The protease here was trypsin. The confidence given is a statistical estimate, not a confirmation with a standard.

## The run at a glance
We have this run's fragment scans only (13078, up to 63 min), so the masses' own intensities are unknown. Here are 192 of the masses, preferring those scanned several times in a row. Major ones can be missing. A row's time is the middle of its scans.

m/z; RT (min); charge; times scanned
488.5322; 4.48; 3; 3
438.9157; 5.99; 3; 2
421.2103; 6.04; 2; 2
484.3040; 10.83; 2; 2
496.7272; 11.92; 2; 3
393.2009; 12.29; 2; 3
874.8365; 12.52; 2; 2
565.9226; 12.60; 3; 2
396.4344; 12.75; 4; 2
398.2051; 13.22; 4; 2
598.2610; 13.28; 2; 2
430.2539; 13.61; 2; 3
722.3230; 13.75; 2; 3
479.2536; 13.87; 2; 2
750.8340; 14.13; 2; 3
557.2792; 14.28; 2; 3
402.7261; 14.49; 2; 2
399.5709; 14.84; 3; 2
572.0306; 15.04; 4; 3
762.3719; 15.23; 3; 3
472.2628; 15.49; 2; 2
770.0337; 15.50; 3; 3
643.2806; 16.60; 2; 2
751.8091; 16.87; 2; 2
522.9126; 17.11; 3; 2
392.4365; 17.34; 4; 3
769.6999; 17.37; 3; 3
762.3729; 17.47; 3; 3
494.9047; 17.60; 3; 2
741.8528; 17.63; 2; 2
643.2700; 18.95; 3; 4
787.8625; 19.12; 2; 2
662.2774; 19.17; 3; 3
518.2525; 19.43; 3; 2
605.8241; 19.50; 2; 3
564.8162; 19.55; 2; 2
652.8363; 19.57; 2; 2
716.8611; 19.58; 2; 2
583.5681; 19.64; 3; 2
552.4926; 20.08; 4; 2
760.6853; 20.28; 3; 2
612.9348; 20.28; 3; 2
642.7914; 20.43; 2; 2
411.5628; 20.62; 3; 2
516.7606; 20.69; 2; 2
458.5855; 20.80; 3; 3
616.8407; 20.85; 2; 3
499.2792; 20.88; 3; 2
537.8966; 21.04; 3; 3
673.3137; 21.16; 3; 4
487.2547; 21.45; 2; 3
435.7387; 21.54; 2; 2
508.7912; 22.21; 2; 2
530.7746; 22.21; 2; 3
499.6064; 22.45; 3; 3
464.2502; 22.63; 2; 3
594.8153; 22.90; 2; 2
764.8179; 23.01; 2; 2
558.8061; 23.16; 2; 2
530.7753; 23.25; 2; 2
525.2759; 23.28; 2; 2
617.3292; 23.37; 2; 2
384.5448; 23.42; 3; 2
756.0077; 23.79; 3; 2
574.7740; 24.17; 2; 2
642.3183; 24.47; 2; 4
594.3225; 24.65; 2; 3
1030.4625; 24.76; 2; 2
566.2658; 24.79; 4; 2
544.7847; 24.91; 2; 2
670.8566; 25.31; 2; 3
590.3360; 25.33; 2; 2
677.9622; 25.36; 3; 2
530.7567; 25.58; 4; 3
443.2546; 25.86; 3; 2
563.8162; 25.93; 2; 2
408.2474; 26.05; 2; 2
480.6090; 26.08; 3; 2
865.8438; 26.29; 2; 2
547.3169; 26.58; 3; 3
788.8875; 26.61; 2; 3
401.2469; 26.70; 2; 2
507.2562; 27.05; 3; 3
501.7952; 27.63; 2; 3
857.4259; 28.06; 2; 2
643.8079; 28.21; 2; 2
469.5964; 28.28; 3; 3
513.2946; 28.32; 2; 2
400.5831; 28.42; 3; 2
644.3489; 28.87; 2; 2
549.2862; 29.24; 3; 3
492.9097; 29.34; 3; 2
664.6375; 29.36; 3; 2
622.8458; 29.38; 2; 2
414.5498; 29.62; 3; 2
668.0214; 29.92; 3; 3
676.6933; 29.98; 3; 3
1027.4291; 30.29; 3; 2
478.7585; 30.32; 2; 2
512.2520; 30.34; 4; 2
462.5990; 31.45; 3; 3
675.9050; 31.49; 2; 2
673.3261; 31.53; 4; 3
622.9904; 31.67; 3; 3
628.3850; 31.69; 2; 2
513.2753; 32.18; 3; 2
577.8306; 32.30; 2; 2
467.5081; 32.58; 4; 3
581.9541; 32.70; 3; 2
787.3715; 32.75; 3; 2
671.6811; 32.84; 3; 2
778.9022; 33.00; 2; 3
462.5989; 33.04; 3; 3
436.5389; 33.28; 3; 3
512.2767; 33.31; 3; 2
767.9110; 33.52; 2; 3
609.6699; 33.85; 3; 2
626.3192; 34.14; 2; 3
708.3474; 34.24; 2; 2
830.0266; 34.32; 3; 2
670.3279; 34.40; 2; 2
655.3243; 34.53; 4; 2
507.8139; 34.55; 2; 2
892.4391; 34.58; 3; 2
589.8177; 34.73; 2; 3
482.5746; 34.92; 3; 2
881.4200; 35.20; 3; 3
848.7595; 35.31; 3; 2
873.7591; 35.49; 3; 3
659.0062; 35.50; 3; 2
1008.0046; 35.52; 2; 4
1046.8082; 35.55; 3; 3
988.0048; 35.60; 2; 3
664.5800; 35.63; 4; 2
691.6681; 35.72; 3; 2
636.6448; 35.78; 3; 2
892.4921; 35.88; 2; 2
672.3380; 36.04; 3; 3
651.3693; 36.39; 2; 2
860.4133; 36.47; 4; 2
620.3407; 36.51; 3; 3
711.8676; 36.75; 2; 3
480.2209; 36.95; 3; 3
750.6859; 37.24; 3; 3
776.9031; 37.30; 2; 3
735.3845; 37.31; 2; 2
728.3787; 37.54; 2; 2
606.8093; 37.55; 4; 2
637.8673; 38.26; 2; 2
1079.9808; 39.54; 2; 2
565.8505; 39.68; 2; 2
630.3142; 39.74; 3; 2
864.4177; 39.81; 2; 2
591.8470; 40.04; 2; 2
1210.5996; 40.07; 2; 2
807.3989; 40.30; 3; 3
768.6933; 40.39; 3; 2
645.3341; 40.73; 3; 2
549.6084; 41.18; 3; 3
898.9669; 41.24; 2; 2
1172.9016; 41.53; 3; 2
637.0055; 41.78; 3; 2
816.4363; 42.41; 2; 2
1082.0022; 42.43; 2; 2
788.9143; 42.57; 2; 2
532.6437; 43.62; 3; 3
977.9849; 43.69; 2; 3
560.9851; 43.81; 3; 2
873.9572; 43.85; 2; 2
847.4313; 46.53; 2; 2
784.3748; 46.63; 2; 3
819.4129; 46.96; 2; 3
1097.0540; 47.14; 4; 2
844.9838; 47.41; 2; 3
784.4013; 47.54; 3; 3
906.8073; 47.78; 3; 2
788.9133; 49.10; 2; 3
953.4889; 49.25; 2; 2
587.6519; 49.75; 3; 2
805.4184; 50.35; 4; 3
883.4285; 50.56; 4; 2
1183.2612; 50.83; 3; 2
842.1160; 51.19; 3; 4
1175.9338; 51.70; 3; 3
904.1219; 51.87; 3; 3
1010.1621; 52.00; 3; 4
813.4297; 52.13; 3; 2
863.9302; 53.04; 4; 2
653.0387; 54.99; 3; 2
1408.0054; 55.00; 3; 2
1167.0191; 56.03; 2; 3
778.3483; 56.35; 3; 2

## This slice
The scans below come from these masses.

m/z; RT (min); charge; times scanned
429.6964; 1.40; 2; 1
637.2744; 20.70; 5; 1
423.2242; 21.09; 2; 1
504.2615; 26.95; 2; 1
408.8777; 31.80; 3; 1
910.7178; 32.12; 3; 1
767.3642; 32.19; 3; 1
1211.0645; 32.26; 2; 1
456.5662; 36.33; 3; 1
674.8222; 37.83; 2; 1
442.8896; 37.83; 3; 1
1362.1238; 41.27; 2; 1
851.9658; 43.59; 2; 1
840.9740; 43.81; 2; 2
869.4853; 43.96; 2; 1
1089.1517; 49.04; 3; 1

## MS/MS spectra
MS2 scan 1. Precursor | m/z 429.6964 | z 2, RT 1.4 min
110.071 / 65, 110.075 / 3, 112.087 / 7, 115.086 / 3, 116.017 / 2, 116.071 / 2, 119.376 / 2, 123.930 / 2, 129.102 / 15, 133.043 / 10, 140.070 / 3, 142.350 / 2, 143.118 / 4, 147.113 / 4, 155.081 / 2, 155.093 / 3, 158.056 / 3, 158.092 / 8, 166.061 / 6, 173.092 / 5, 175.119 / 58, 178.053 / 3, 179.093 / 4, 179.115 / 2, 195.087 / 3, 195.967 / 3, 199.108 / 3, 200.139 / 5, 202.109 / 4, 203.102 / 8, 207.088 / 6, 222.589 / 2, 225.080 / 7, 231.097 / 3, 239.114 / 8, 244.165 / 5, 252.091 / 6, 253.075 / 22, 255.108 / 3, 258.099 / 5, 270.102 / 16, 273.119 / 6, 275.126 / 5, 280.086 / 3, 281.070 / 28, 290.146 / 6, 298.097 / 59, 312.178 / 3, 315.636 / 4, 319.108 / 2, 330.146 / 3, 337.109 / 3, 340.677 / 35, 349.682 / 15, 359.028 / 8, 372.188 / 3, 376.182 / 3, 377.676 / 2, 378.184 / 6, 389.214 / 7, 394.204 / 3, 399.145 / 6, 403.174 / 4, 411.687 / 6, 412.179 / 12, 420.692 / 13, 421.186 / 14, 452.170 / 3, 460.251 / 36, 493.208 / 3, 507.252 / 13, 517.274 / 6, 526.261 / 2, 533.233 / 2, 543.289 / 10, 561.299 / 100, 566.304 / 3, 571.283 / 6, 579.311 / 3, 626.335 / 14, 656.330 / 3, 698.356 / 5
Candidate peptides:
#1 C(cam)HTAVDR	confident
Annotated peaks:
561.299 → y5
110.071 → imm H
298.097 → b2
175.119 → y1
460.251 → y4
340.677 → y6-H2O^2+
270.102 → a2
349.682 → y6^2+
421.186 → precursor-NH3^2+
420.692 → precursor-H2O^2+
133.043 → a1
543.289 → y5-H2O
158.092 → y1-NH3
239.114 → int(HT)
112.087 → imm R-NH3
389.214 → y3
399.145 → b3
273.119 → y2-NH3
290.146 → y2
173.092 → int(TA)
698.356 → y6
452.170 → b4-H2O
372.188 → y3-NH3
280.086 → b2-H2O
155.081 → int(TA-H2O)

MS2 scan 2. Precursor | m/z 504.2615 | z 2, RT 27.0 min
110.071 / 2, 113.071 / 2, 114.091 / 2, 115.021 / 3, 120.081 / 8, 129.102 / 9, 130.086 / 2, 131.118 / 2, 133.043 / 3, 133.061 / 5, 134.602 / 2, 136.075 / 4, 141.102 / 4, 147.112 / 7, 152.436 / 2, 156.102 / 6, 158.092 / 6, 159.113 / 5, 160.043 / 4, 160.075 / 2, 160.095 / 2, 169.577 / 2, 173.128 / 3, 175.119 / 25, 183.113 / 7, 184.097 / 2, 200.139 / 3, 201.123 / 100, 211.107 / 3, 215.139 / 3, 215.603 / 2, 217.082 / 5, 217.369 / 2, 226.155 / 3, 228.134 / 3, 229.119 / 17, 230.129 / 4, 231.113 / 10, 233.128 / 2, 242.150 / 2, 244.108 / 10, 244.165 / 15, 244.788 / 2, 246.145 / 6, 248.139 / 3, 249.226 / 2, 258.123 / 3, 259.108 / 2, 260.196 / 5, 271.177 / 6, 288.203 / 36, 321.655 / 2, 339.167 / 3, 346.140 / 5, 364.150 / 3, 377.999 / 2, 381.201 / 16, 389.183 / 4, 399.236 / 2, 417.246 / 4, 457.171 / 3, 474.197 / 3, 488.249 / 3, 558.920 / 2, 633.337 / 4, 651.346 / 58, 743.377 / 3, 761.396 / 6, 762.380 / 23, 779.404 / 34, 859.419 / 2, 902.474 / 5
Candidate peptides:
#1 DLQFSEIR	likely
Annotated peaks:
201.123 → a2
651.346 → y5
288.203 → y2
779.404 → y6
175.119 → y1
762.380 → y6-NH3
229.119 → b2
381.201 → y6-H2O^2+
120.081 → imm F
761.396 → y6-H2O
271.177 → y2-NH3
158.092 → y1-NH3
346.140 → int(FSE-H2O)
217.082 → int(SE)
633.337 → y5-H2O
417.246 → y3
211.107 → b2-H2O
364.150 → int(FSE)
339.167 → b3-H2O
399.236 → y3-H2O
242.150 → int(LQ)

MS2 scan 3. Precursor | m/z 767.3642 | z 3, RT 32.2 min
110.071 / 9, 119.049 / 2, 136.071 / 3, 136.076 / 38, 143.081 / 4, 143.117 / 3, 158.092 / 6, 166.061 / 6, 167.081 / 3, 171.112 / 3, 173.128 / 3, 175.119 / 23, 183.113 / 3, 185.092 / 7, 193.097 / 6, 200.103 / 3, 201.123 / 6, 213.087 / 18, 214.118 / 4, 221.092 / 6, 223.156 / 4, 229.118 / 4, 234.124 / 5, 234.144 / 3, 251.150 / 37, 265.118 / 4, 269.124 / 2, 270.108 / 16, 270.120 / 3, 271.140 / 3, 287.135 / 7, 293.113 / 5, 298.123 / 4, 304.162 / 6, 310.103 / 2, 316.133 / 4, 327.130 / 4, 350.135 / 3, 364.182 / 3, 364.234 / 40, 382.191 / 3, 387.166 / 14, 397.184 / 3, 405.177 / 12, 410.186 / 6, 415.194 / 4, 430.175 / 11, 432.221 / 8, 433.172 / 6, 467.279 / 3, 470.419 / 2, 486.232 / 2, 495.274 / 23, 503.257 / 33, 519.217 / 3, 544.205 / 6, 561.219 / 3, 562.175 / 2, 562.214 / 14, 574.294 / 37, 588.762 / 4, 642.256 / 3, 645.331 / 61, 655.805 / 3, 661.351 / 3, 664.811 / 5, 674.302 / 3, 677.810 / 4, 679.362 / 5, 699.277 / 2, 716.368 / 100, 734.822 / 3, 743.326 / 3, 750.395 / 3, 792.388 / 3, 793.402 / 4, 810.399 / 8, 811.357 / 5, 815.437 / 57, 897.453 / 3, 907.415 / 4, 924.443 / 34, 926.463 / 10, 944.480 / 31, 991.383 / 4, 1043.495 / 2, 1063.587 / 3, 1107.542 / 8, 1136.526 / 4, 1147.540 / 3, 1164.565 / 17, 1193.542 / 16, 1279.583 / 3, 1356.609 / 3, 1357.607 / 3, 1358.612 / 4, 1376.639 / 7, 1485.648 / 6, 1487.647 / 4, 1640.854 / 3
Candidate peptides:
#1 IHIMPSMNPDGYEVAAAAQER	confident
Annotated peaks:
716.368 → y7
645.331 → y6
815.437 → y8
364.234 → b3
136.076 → imm Y
251.150 → b2
574.294 → y5
924.443 → b8
503.257 → y4
944.480 → y9
175.119 → y1
495.274 → b4
213.087 → int(PD)
1164.565 → y11
1193.542 → b11
270.108 → int(PDG)
562.214 → int(PDGYE)
430.175 → int(PSMN)
926.463 → y9-H2O
110.071 → imm H
432.221 → y3
1107.542 → y10
810.399 → b7
1376.639 → y13
185.092 → int(PS)
287.135 → y2-NH3
433.172 → int(PDGY)
201.123 → int(EV-CO)
221.092 → int(GY)
193.097 → int(GY-CO)
304.162 → y2
1485.648 → b13
158.092 → y1-NH3
679.362 → b6
293.113 → int(YE)
223.156 → a2
588.762 → b11-NH3^2+
1136.526 → b10
298.123 → int(MPS-H2O)
907.415 → b8-NH3
229.118 → int(EV)
327.130 → int(NPD)
316.133 → int(MPS)
265.118 → int(YE-CO)
214.118 → int(AAA)
415.194 → y3-NH3
1358.612 → b12 2nd isotope
143.081 → int(AA)
661.351 → b6-H2O
1279.583 → y12
792.388 → b7-H2O
171.112 → int(VA)
642.256 → int(PSMNPD)
1357.607 → b12 isotope
167.081 → int(PS-H2O)
271.140 → int(AAQ)
382.191 → int(HIM)
734.822 → b13-NH3^2+
350.135 → int(GYE)
743.326 → b13^2+
467.279 → a4
143.117 → int(VA-CO)
1147.540 → y11-NH3
200.103 → int(AQ)
1356.609 → b12
486.232 → y4-NH3

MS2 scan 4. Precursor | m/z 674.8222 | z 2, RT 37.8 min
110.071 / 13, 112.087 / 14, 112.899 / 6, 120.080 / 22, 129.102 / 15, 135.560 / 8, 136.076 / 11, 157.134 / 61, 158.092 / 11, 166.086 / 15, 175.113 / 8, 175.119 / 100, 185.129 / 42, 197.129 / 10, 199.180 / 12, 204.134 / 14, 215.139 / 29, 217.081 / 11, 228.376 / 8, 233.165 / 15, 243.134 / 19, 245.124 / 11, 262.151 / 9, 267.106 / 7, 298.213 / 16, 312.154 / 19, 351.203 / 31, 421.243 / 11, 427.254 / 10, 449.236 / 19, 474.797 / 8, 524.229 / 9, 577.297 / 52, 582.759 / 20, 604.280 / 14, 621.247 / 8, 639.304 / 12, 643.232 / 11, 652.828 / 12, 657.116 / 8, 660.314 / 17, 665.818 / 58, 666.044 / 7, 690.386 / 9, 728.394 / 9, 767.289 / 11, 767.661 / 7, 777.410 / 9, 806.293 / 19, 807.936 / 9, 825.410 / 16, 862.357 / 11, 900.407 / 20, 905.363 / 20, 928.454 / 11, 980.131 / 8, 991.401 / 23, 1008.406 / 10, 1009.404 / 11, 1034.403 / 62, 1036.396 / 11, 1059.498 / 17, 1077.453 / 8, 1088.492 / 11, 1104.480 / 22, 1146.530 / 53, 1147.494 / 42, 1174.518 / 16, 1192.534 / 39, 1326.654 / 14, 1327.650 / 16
Candidate peptides:
#1 ALLEVYNMMSR, carrying a sodium ion in place of a proton (+21.982 Da) at an undetermined site	probable
Annotated peaks:
175.119 → y1
1034.403 → y8-NH3
157.134 → a2
665.818 → precursor-H2O^2+
1146.530 → a10
185.129 → b2
1147.494 → y9-NH3
582.759 → y9^2+
900.407 → y7
449.236 → b4
1174.518 → b10
298.213 → b3
825.410 → b7
112.087 → imm R-NH3
639.304 → y10^2+
136.076 → imm Y
245.124 → y2-NH3
158.092 → y1-NH3
421.243 → a4
262.151 → y2
524.229 → y4
621.247 → y5-NH3

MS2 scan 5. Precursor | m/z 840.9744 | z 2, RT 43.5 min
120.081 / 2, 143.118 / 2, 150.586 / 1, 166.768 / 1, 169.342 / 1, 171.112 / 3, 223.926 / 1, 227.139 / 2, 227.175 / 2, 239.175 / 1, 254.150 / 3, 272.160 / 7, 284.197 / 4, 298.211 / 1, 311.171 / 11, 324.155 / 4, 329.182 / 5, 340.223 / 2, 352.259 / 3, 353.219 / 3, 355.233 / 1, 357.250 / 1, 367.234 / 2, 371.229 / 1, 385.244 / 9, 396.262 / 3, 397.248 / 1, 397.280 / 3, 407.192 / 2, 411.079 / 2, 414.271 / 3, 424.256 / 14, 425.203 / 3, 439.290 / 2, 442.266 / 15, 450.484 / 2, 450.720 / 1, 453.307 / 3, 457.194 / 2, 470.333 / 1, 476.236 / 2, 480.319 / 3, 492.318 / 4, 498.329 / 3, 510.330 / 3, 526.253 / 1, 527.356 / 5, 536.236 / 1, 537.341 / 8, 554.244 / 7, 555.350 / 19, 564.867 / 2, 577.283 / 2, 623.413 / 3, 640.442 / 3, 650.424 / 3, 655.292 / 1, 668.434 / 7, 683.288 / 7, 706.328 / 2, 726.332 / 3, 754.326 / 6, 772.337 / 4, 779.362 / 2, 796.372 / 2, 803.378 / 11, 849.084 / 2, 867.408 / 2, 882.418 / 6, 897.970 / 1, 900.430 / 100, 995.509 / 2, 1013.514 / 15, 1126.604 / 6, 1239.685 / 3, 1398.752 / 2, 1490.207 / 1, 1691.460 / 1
Candidate peptides:
#1 GIISALLLPPETEEAK	confident
Annotated peaks:
900.430 → y8
555.350 → b6
442.266 → b5
1013.514 → y9
424.256 → b5-H2O
803.378 → y7
385.244 → int(IISA)
537.341 → b6-H2O
668.434 → b7
272.160 → int(ISA)
683.288 → int(PPETEE)
554.244 → int(PPETE)
882.418 → y8-H2O
1126.604 → y10
527.356 → a6
329.182 → y3-H2O
284.197 → b3
324.155 → int(PPE)
353.219 → b4-H2O
1239.685 → y11
425.203 → int(PPET)
650.424 → b7-H2O
414.271 → a5
171.112 → b2
254.150 → int(ISA-H2O)
640.442 → a7
476.236 → y4
143.118 → a2
577.283 → y5
227.175 → int(II)
457.194 → int(PETE)
706.328 → y6
995.509 → y9-H2O
450.720 → y8^2+
371.229 → b4
298.211 → int(ALL)

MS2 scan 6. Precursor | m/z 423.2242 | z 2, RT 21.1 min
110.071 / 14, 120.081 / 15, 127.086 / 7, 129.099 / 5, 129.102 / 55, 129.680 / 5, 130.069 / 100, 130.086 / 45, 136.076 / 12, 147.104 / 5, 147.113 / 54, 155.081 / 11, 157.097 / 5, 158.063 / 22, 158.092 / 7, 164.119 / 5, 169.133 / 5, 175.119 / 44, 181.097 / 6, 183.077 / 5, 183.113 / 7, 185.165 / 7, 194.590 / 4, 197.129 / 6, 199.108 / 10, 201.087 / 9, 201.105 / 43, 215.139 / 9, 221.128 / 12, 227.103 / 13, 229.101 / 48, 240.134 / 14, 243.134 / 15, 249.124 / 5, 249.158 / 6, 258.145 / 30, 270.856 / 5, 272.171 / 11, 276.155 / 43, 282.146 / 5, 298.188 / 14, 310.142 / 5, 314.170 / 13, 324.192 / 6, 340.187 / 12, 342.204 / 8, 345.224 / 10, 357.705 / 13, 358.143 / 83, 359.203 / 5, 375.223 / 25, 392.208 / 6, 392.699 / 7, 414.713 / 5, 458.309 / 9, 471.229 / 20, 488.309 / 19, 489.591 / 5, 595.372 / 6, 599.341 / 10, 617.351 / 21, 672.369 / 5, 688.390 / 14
Candidate peptides:
#1 (+26)-MAEIVEK	probable
Annotated peaks:
130.069 → a1
358.143 → b3
129.102 → y1-H2O
147.113 → y1
229.101 → b2
130.086 → y1-NH3
276.155 → y2
201.105 → a2
258.145 → y2-H2O
375.223 → y3
158.063 → b1
617.351 → y5
471.229 → b4
488.309 → y4
243.134 → int(EI)
688.390 → y6
314.170 → int(AEI)
599.341 → y5-H2O
215.139 → int(EI-CO)
201.087 → int(AE)
342.204 → int(EIV)
324.192 → int(EIV-H2O)
414.713 → precursor-NH3^2+
183.077 → int(AE-H2O)

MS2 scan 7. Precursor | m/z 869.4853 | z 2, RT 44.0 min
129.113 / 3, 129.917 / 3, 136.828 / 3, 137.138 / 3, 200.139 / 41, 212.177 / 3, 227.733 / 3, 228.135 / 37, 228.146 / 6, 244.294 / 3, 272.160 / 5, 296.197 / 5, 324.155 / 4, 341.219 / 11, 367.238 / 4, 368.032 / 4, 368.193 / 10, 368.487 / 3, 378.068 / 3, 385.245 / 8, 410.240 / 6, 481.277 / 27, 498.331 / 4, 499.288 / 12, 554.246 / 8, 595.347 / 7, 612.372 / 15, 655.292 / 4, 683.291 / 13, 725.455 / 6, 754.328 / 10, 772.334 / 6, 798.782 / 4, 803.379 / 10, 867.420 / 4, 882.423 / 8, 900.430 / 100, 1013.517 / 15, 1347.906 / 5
Candidate peptides:
#1 (cam)-GIISALLLPPETEEAK	possible
Annotated peaks:
900.430 → y8
200.139 → a2
228.135 → b2
481.277 → b5-H2O
1013.517 → y9
612.372 → b6
683.291 → int(PPETEE)
499.288 → b5
341.219 → b3
803.379 → y7
385.245 → int(IISA)
882.423 → y8-H2O
554.246 → int(PPETE)
725.455 → b7
410.240 → b4-H2O
272.160 → int(ISA)
324.155 → int(PPE)

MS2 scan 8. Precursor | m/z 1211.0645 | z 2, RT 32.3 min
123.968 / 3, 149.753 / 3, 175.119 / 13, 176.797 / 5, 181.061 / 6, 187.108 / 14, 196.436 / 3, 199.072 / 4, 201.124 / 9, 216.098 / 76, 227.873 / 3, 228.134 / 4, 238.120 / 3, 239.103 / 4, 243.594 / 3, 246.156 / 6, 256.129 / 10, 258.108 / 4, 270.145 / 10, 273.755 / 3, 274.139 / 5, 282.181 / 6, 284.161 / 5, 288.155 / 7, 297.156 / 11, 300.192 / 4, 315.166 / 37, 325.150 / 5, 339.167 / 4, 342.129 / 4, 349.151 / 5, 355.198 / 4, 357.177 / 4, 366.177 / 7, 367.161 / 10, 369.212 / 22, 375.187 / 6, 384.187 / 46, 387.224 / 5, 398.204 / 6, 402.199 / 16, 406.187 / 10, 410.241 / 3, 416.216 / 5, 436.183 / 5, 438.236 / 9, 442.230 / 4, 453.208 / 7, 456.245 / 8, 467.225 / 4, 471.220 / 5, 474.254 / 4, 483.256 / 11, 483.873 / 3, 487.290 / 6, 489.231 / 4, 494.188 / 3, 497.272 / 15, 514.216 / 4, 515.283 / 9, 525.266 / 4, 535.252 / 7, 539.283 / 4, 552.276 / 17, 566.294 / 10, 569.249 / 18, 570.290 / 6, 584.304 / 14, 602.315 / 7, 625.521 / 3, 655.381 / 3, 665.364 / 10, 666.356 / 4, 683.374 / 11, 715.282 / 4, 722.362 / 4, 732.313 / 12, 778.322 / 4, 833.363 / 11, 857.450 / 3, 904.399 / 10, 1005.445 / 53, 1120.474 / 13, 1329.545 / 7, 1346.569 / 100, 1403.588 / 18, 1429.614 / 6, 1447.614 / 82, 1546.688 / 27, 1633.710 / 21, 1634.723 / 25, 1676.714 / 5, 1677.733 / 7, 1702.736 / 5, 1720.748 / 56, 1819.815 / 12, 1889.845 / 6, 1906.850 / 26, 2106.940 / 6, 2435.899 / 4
Candidate peptides:
#1 SQVSLSVSSVTPEDTATYYC(cam)AR	confident
Annotated peaks:
1346.569 → y11
1447.614 → y12
216.098 → b2
1720.748 → y15
1005.445 → y8
384.187 → b4-H2O
315.166 → b3
1546.688 → y13
1906.850 → y17
1634.723 → y14 isotope
1633.710 → y14
569.249 → y4
402.199 → b4
497.272 → b5-H2O
187.108 → int(VS)
584.304 → b6-H2O
1120.474 → y9
175.119 → y1
732.313 → y5
1819.815 → y16
833.363 → y6
297.156 → b3-H2O
683.374 → b7-H2O
904.399 → y7
406.187 → y3
256.129 → int(SVS-H2O)
270.145 → int(SLS-H2O)
201.124 → int(SL)
515.283 → b5
1329.545 → y11-NH3
288.155 → int(SLS)
602.315 → b6
246.156 → y2
375.187 → int(SSVT)
487.290 → a5
282.181 → int(VSL-H2O)
1429.614 → y12-H2O
1702.736 → y15-H2O
274.139 → int(SVS)
387.224 → int(VSLS)
342.129 → int(PED)
300.192 → int(VSL)
228.134 → int(QV)
715.282 → y5-NH3
199.072 → b2-NH3
514.216 → int(PEDTA)

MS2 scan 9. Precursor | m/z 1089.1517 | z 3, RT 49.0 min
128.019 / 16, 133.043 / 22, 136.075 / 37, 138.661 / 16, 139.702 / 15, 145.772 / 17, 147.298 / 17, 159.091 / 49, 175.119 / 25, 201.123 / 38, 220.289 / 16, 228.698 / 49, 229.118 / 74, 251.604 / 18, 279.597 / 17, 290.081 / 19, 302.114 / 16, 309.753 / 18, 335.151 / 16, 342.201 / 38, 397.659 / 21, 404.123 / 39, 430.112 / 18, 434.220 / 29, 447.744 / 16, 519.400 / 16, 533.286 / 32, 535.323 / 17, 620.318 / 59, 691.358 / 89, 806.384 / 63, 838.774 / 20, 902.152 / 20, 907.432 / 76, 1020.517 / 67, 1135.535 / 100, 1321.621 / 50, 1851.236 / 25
Candidate peptides:
#1 VEIYYNGQWGTVC(cam)ENMWDLTDASVVC(cam)R	confident
Annotated peaks:
1135.535 → y10
691.358 → y6
907.432 → y8
229.118 → b2
1020.517 → y9
806.384 → y7
620.318 → y5
1321.621 → y11
159.091 → imm W
404.123 → int(C(cam)EN)
201.123 → a2
342.201 → b3
136.075 → imm Y
533.286 → y4
434.220 → y3
175.119 → y1
133.043 → imm C(cam)
290.081 → int(C(cam)E)
335.151 → y2
302.114 → int(WD)

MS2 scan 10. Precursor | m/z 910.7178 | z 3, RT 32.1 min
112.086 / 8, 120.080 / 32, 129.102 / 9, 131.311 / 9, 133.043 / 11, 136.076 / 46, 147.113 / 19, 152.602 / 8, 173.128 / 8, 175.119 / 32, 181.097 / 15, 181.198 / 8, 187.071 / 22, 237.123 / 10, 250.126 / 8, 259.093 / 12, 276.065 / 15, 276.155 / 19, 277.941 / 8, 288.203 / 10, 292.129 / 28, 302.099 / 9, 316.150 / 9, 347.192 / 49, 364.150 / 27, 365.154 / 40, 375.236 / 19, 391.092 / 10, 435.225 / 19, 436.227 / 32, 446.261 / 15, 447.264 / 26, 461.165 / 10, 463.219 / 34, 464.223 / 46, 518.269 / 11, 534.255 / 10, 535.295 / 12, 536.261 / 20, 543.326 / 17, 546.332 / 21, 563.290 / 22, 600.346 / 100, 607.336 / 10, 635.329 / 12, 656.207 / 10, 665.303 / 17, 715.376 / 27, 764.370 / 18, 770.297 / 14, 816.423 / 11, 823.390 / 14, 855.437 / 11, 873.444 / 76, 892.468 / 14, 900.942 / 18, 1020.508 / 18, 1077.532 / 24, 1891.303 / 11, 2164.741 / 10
Candidate peptides:
#1 YQYGEEVTYDC(cam)DEGFGTDGPASIR as its M+1 isotope	confident
Annotated peaks:
600.346 → y6
873.444 → y9
136.076 → imm Y
175.119 → y1
120.080 → imm F
292.129 → b2
715.376 → y7
1077.532 → y11
375.236 → y3
1020.508 → y10
543.326 → y5
770.297 → b6
133.043 → imm C(cam)
816.423 → y8
855.437 → y9-H2O
391.092 → int(DC(cam)D)
288.203 → y2
302.099 → int(DEG)
112.086 → imm R-NH3

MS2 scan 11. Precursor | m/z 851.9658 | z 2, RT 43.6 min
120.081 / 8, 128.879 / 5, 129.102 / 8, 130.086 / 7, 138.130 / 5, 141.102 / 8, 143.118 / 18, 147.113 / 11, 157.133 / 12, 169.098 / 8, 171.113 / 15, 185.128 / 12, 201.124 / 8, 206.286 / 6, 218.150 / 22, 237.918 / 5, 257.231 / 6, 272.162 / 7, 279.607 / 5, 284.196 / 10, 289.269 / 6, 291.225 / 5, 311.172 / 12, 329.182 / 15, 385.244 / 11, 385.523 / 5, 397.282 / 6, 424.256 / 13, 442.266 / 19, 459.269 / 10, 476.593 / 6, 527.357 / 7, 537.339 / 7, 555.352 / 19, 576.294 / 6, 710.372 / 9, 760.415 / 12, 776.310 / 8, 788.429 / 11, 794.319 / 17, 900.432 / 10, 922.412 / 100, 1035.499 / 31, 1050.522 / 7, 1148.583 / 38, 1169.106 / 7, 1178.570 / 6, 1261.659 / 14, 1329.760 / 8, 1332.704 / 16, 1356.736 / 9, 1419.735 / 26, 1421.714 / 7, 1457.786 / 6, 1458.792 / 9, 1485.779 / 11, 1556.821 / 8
Compared with scan 5, this peptide measures about 21.98 Da heavier. Recurring here: that scan's b2, b3, b5 and b6. Moved by the same mass: that scan's y8 to 922.412, y9 to 1035.499, y10 to 1148.583, y11 to 1261.659.
Candidate peptides:
#1 GIISALLLPPETEEAK plus a sodium ion in place of a proton (+21.982 Da), site not determined	probable
Annotated peaks:
922.412 → y8
1148.583 → y10
1035.499 → y9
1419.735 → y13
218.150 → y2
555.352 → b6
442.266 → b5
143.118 → a2
1332.704 → y12
329.182 → y3-H2O
171.113 → b2
1261.659 → y11
424.256 → b5-H2O
185.128 → int(AL)
157.133 → int(AL-CO)
385.244 → int(IISA)
1485.779 → b14
147.113 → y1
284.196 → b3
1356.736 → b13
710.372 → y13^2+
1458.792 → a14 isotope
1556.821 → b15
201.124 → y2-NH3
129.102 → y1-H2O
130.086 → y1-NH3
537.339 → b6-H2O
272.162 → int(ISA)
527.357 → a6
1457.786 → a14

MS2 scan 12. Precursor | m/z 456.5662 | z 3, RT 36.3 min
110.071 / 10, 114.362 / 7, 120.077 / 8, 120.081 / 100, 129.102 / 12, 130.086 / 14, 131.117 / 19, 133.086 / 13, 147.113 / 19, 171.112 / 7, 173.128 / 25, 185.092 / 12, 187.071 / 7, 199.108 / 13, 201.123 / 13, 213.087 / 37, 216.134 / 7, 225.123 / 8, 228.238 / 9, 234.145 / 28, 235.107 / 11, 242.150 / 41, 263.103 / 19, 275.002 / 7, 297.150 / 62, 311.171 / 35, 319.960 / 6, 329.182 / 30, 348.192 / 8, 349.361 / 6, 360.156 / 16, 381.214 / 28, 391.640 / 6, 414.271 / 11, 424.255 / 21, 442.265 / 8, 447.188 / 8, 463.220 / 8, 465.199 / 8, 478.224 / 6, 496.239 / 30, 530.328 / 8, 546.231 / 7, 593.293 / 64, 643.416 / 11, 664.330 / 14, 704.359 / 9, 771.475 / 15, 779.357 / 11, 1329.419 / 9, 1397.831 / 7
Candidate peptides:
#1 LQSLFDAPDFSK	confident
Annotated peaks:
120.081 → imm F
593.293 → y5
297.150 → y5^2+
242.150 → b2
213.087 → int(PD)
311.171 → b3-H2O
496.239 → y4
329.182 → b3
381.214 → y3
234.145 → y2
173.128 → int(SL-CO)
424.255 → b4-H2O
263.103 → int(FD)
147.113 → y1
360.156 → int(PDF)
130.086 → y1-NH3
664.330 → y6
201.123 → int(SL)
129.102 → y1-H2O
185.092 → int(PD-CO)
414.271 → a4
235.107 → int(FS)
779.357 → y7
704.359 → b6
225.123 → b2-NH3
442.265 → b4
348.192 → int(SLF)
463.220 → int(SLFD)
447.188 → int(PDFS)
216.134 → y2-H2O
187.071 → int(DA)
478.224 → y4-H2O

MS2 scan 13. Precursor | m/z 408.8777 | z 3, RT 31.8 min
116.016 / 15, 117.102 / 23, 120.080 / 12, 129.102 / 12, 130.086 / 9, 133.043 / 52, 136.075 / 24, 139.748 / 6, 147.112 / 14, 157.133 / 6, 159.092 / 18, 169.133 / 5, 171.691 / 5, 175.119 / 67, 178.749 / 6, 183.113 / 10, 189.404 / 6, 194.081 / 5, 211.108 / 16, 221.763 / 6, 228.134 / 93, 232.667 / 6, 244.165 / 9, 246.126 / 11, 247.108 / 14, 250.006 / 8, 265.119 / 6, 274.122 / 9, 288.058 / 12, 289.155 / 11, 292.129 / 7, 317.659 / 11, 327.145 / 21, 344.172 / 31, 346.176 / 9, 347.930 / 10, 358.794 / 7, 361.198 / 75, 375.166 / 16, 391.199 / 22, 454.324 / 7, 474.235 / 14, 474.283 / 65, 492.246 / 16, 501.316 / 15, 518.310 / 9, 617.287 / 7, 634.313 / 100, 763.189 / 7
Candidate peptides:
#1 VQYTVC(cam)IWR	confident
Annotated peaks:
634.313 → y4
228.134 → b2
361.198 → y2
175.119 → y1
474.283 → y3
133.043 → imm C(cam)
344.172 → y2-NH3
136.075 → imm Y
391.199 → b3
159.092 → imm W
492.246 → b4
211.108 → b2-NH3
474.235 → b4-H2O
247.108 → int(YT-H2O)
317.659 → y4^2+
246.126 → int(C(cam)I-CO)
274.122 → int(C(cam)I)
617.287 → y4-NH3
292.129 → int(QY)
265.119 → int(YT)

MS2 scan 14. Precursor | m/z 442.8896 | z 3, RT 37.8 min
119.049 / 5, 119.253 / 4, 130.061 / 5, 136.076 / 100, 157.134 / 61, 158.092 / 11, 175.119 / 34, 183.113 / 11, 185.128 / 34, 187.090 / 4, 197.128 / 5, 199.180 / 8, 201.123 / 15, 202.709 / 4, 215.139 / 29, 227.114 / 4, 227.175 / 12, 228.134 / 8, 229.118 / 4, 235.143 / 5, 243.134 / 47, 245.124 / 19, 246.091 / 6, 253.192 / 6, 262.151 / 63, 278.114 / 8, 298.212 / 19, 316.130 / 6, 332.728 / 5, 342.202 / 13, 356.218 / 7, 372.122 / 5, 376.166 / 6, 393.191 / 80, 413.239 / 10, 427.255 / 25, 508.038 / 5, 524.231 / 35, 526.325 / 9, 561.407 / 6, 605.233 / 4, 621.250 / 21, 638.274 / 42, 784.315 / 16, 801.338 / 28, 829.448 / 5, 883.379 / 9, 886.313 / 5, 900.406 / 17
Compared with scan 4, the neutral mass is about 21.98 Da lighter. Recurring here: scan 4's b2, b3, y1, y2, y4 and y7. Moved by the same mass: scan 4's b4 to 427.255.
Candidate peptides:
#1 ALLEVYNMMSR	confident
Annotated peaks:
136.076 → imm Y
393.191 → y3
262.151 → y2
157.134 → a2
243.134 → int(LE)
638.274 → y5
524.231 → y4
185.128 → b2
175.119 → y1
215.139 → int(LE-CO)
801.338 → y6
427.255 → b4
621.250 → y5-NH3
298.212 → b3
245.124 → y2-NH3
900.406 → y7
784.315 → y6-NH3
201.123 → int(EV-CO)
342.202 → int(LEV)
227.175 → int(LL)
158.092 → y1-NH3
526.325 → b5
883.379 → y7-NH3
199.180 → int(LL-CO)
278.114 → int(YN)
356.218 → int(LLE)
376.166 → y3-NH3
246.091 → int(NM)
229.118 → int(EV)

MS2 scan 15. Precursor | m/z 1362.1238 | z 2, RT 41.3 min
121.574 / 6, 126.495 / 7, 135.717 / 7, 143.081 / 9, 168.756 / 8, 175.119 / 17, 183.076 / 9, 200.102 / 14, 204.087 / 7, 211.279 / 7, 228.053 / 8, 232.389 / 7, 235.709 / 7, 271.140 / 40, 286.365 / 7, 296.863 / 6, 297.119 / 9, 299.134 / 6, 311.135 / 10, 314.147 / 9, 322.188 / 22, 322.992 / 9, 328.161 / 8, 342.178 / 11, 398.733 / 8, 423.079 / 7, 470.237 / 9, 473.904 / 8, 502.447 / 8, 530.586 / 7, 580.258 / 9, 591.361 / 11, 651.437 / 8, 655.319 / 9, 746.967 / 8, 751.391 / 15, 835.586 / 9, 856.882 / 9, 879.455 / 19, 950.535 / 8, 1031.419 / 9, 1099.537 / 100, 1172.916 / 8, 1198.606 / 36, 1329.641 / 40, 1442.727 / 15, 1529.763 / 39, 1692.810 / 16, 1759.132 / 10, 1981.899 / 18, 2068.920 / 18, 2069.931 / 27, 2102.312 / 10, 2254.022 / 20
Candidate peptides:
#1 AAQAQGQSC(cam)EYSLMVGYQC(cam)GLVFR	confident
Annotated peaks:
1099.537 → y9
271.140 → b3
1329.641 → y11
1529.763 → y13
1198.606 → y10
2069.931 → y17 isotope
322.188 → y2
2254.022 → y19
879.455 → y7
2068.920 → y17
1981.899 → y16
175.119 → y1
1692.810 → y14
751.391 → y6
1442.727 → y12
200.102 → int(AQ)
342.178 → b4
591.361 → y5
470.237 → b5
143.081 → b2
655.319 → b7
1031.419 → b10
314.147 → int(QGQ)
328.161 → int(QAQ)

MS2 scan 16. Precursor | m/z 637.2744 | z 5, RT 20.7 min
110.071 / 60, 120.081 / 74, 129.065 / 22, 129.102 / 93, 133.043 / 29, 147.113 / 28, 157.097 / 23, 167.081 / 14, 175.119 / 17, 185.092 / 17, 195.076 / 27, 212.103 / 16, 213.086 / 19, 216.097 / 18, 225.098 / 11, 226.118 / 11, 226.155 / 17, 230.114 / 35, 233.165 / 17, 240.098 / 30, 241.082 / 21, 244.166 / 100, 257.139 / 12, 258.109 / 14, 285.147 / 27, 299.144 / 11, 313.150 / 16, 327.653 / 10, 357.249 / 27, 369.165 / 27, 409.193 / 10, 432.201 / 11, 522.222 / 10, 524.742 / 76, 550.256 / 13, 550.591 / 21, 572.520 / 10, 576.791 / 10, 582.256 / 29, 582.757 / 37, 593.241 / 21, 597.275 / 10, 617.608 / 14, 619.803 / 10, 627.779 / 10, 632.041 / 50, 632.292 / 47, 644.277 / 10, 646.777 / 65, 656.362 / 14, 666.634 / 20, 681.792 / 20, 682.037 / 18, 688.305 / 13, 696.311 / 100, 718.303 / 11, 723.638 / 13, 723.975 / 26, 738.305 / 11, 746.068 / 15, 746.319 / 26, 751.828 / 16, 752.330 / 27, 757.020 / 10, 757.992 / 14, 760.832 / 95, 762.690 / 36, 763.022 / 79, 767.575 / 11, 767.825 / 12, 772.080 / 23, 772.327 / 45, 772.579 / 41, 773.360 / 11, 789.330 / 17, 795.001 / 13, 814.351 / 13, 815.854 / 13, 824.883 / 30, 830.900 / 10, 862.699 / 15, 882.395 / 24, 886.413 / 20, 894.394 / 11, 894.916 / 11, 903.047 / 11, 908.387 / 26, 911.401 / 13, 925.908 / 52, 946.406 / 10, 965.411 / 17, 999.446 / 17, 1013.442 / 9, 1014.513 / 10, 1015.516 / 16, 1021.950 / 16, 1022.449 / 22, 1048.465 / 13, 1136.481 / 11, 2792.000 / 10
Candidate peptides:
#1 PSQFHGEQC(cam)NFSDKEVEDC(cam)VSNRPC(cam)R	confident
Annotated peaks:
696.311 → y11^2+
760.832 → y12^2+
524.742 → y8^2+
120.081 → imm F
646.777 → y10^2+
110.071 → imm H
925.908 → y15^2+
582.757 → y9^2+ isotope
824.883 → y13^2+
582.256 → y9^2+
133.043 → imm C(cam)
752.330 → y12-H2O^2+ isotope
908.387 → y22^3+
882.395 → y14^2+
157.097 → a2
593.241 → b10^2+
550.591 → y13^3+ isotope
666.634 → y16^3+
185.092 → b2
175.119 → y1
999.446 → y16^2+
313.150 → b3
751.828 → y12-H2O^2+
862.699 → y21^3+
757.992 → y18^3+
167.081 → b2-H2O
617.608 → y15^3+
550.256 → y13^3+
911.401 → b8
432.201 → y3
1136.481 → y18^2+
299.144 → b5^2+
597.275 → b5
327.653 → b6^2+

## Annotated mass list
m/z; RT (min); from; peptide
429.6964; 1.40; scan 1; C(cam)HTAVDR
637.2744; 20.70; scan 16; PSQFHGEQC(cam)NFSDKEVEDC(cam)VSNRPC(cam)R
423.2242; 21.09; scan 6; (+26)-MAEIVEK
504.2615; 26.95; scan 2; DLQFSEIR (uncertain)
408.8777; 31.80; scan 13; VQYTVC(cam)IWR
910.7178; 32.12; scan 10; YQYGEEVTYDC(cam)DEGFGTDGPASIR as its M+1 isotope
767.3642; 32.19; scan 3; IHIMPSMNPDGYEVAAAAQER
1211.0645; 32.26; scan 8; SQVSLSVSSVTPEDTATYYC(cam)AR
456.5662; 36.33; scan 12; LQSLFDAPDFSK
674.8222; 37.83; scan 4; ALLEVYNMMSR with a sodium ion in place of a proton (+21.982 Da) (unlocalised)
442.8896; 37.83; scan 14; ALLEVYNMMSR
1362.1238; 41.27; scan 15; AAQAQGQSC(cam)EYSLMVGYQC(cam)GLVFR
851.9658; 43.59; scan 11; GIISALLLPPETEEAK and a sodium ion in place of a proton (+21.982 Da), position not fixed by the fragments
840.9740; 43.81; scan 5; GIISALLLPPETEEAK
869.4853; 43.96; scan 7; (cam)-GIISALLLPPETEEAK (only a guess)
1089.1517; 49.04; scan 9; VEIYYNGQWGTVC(cam)ENMWDLTDASVVC(cam)R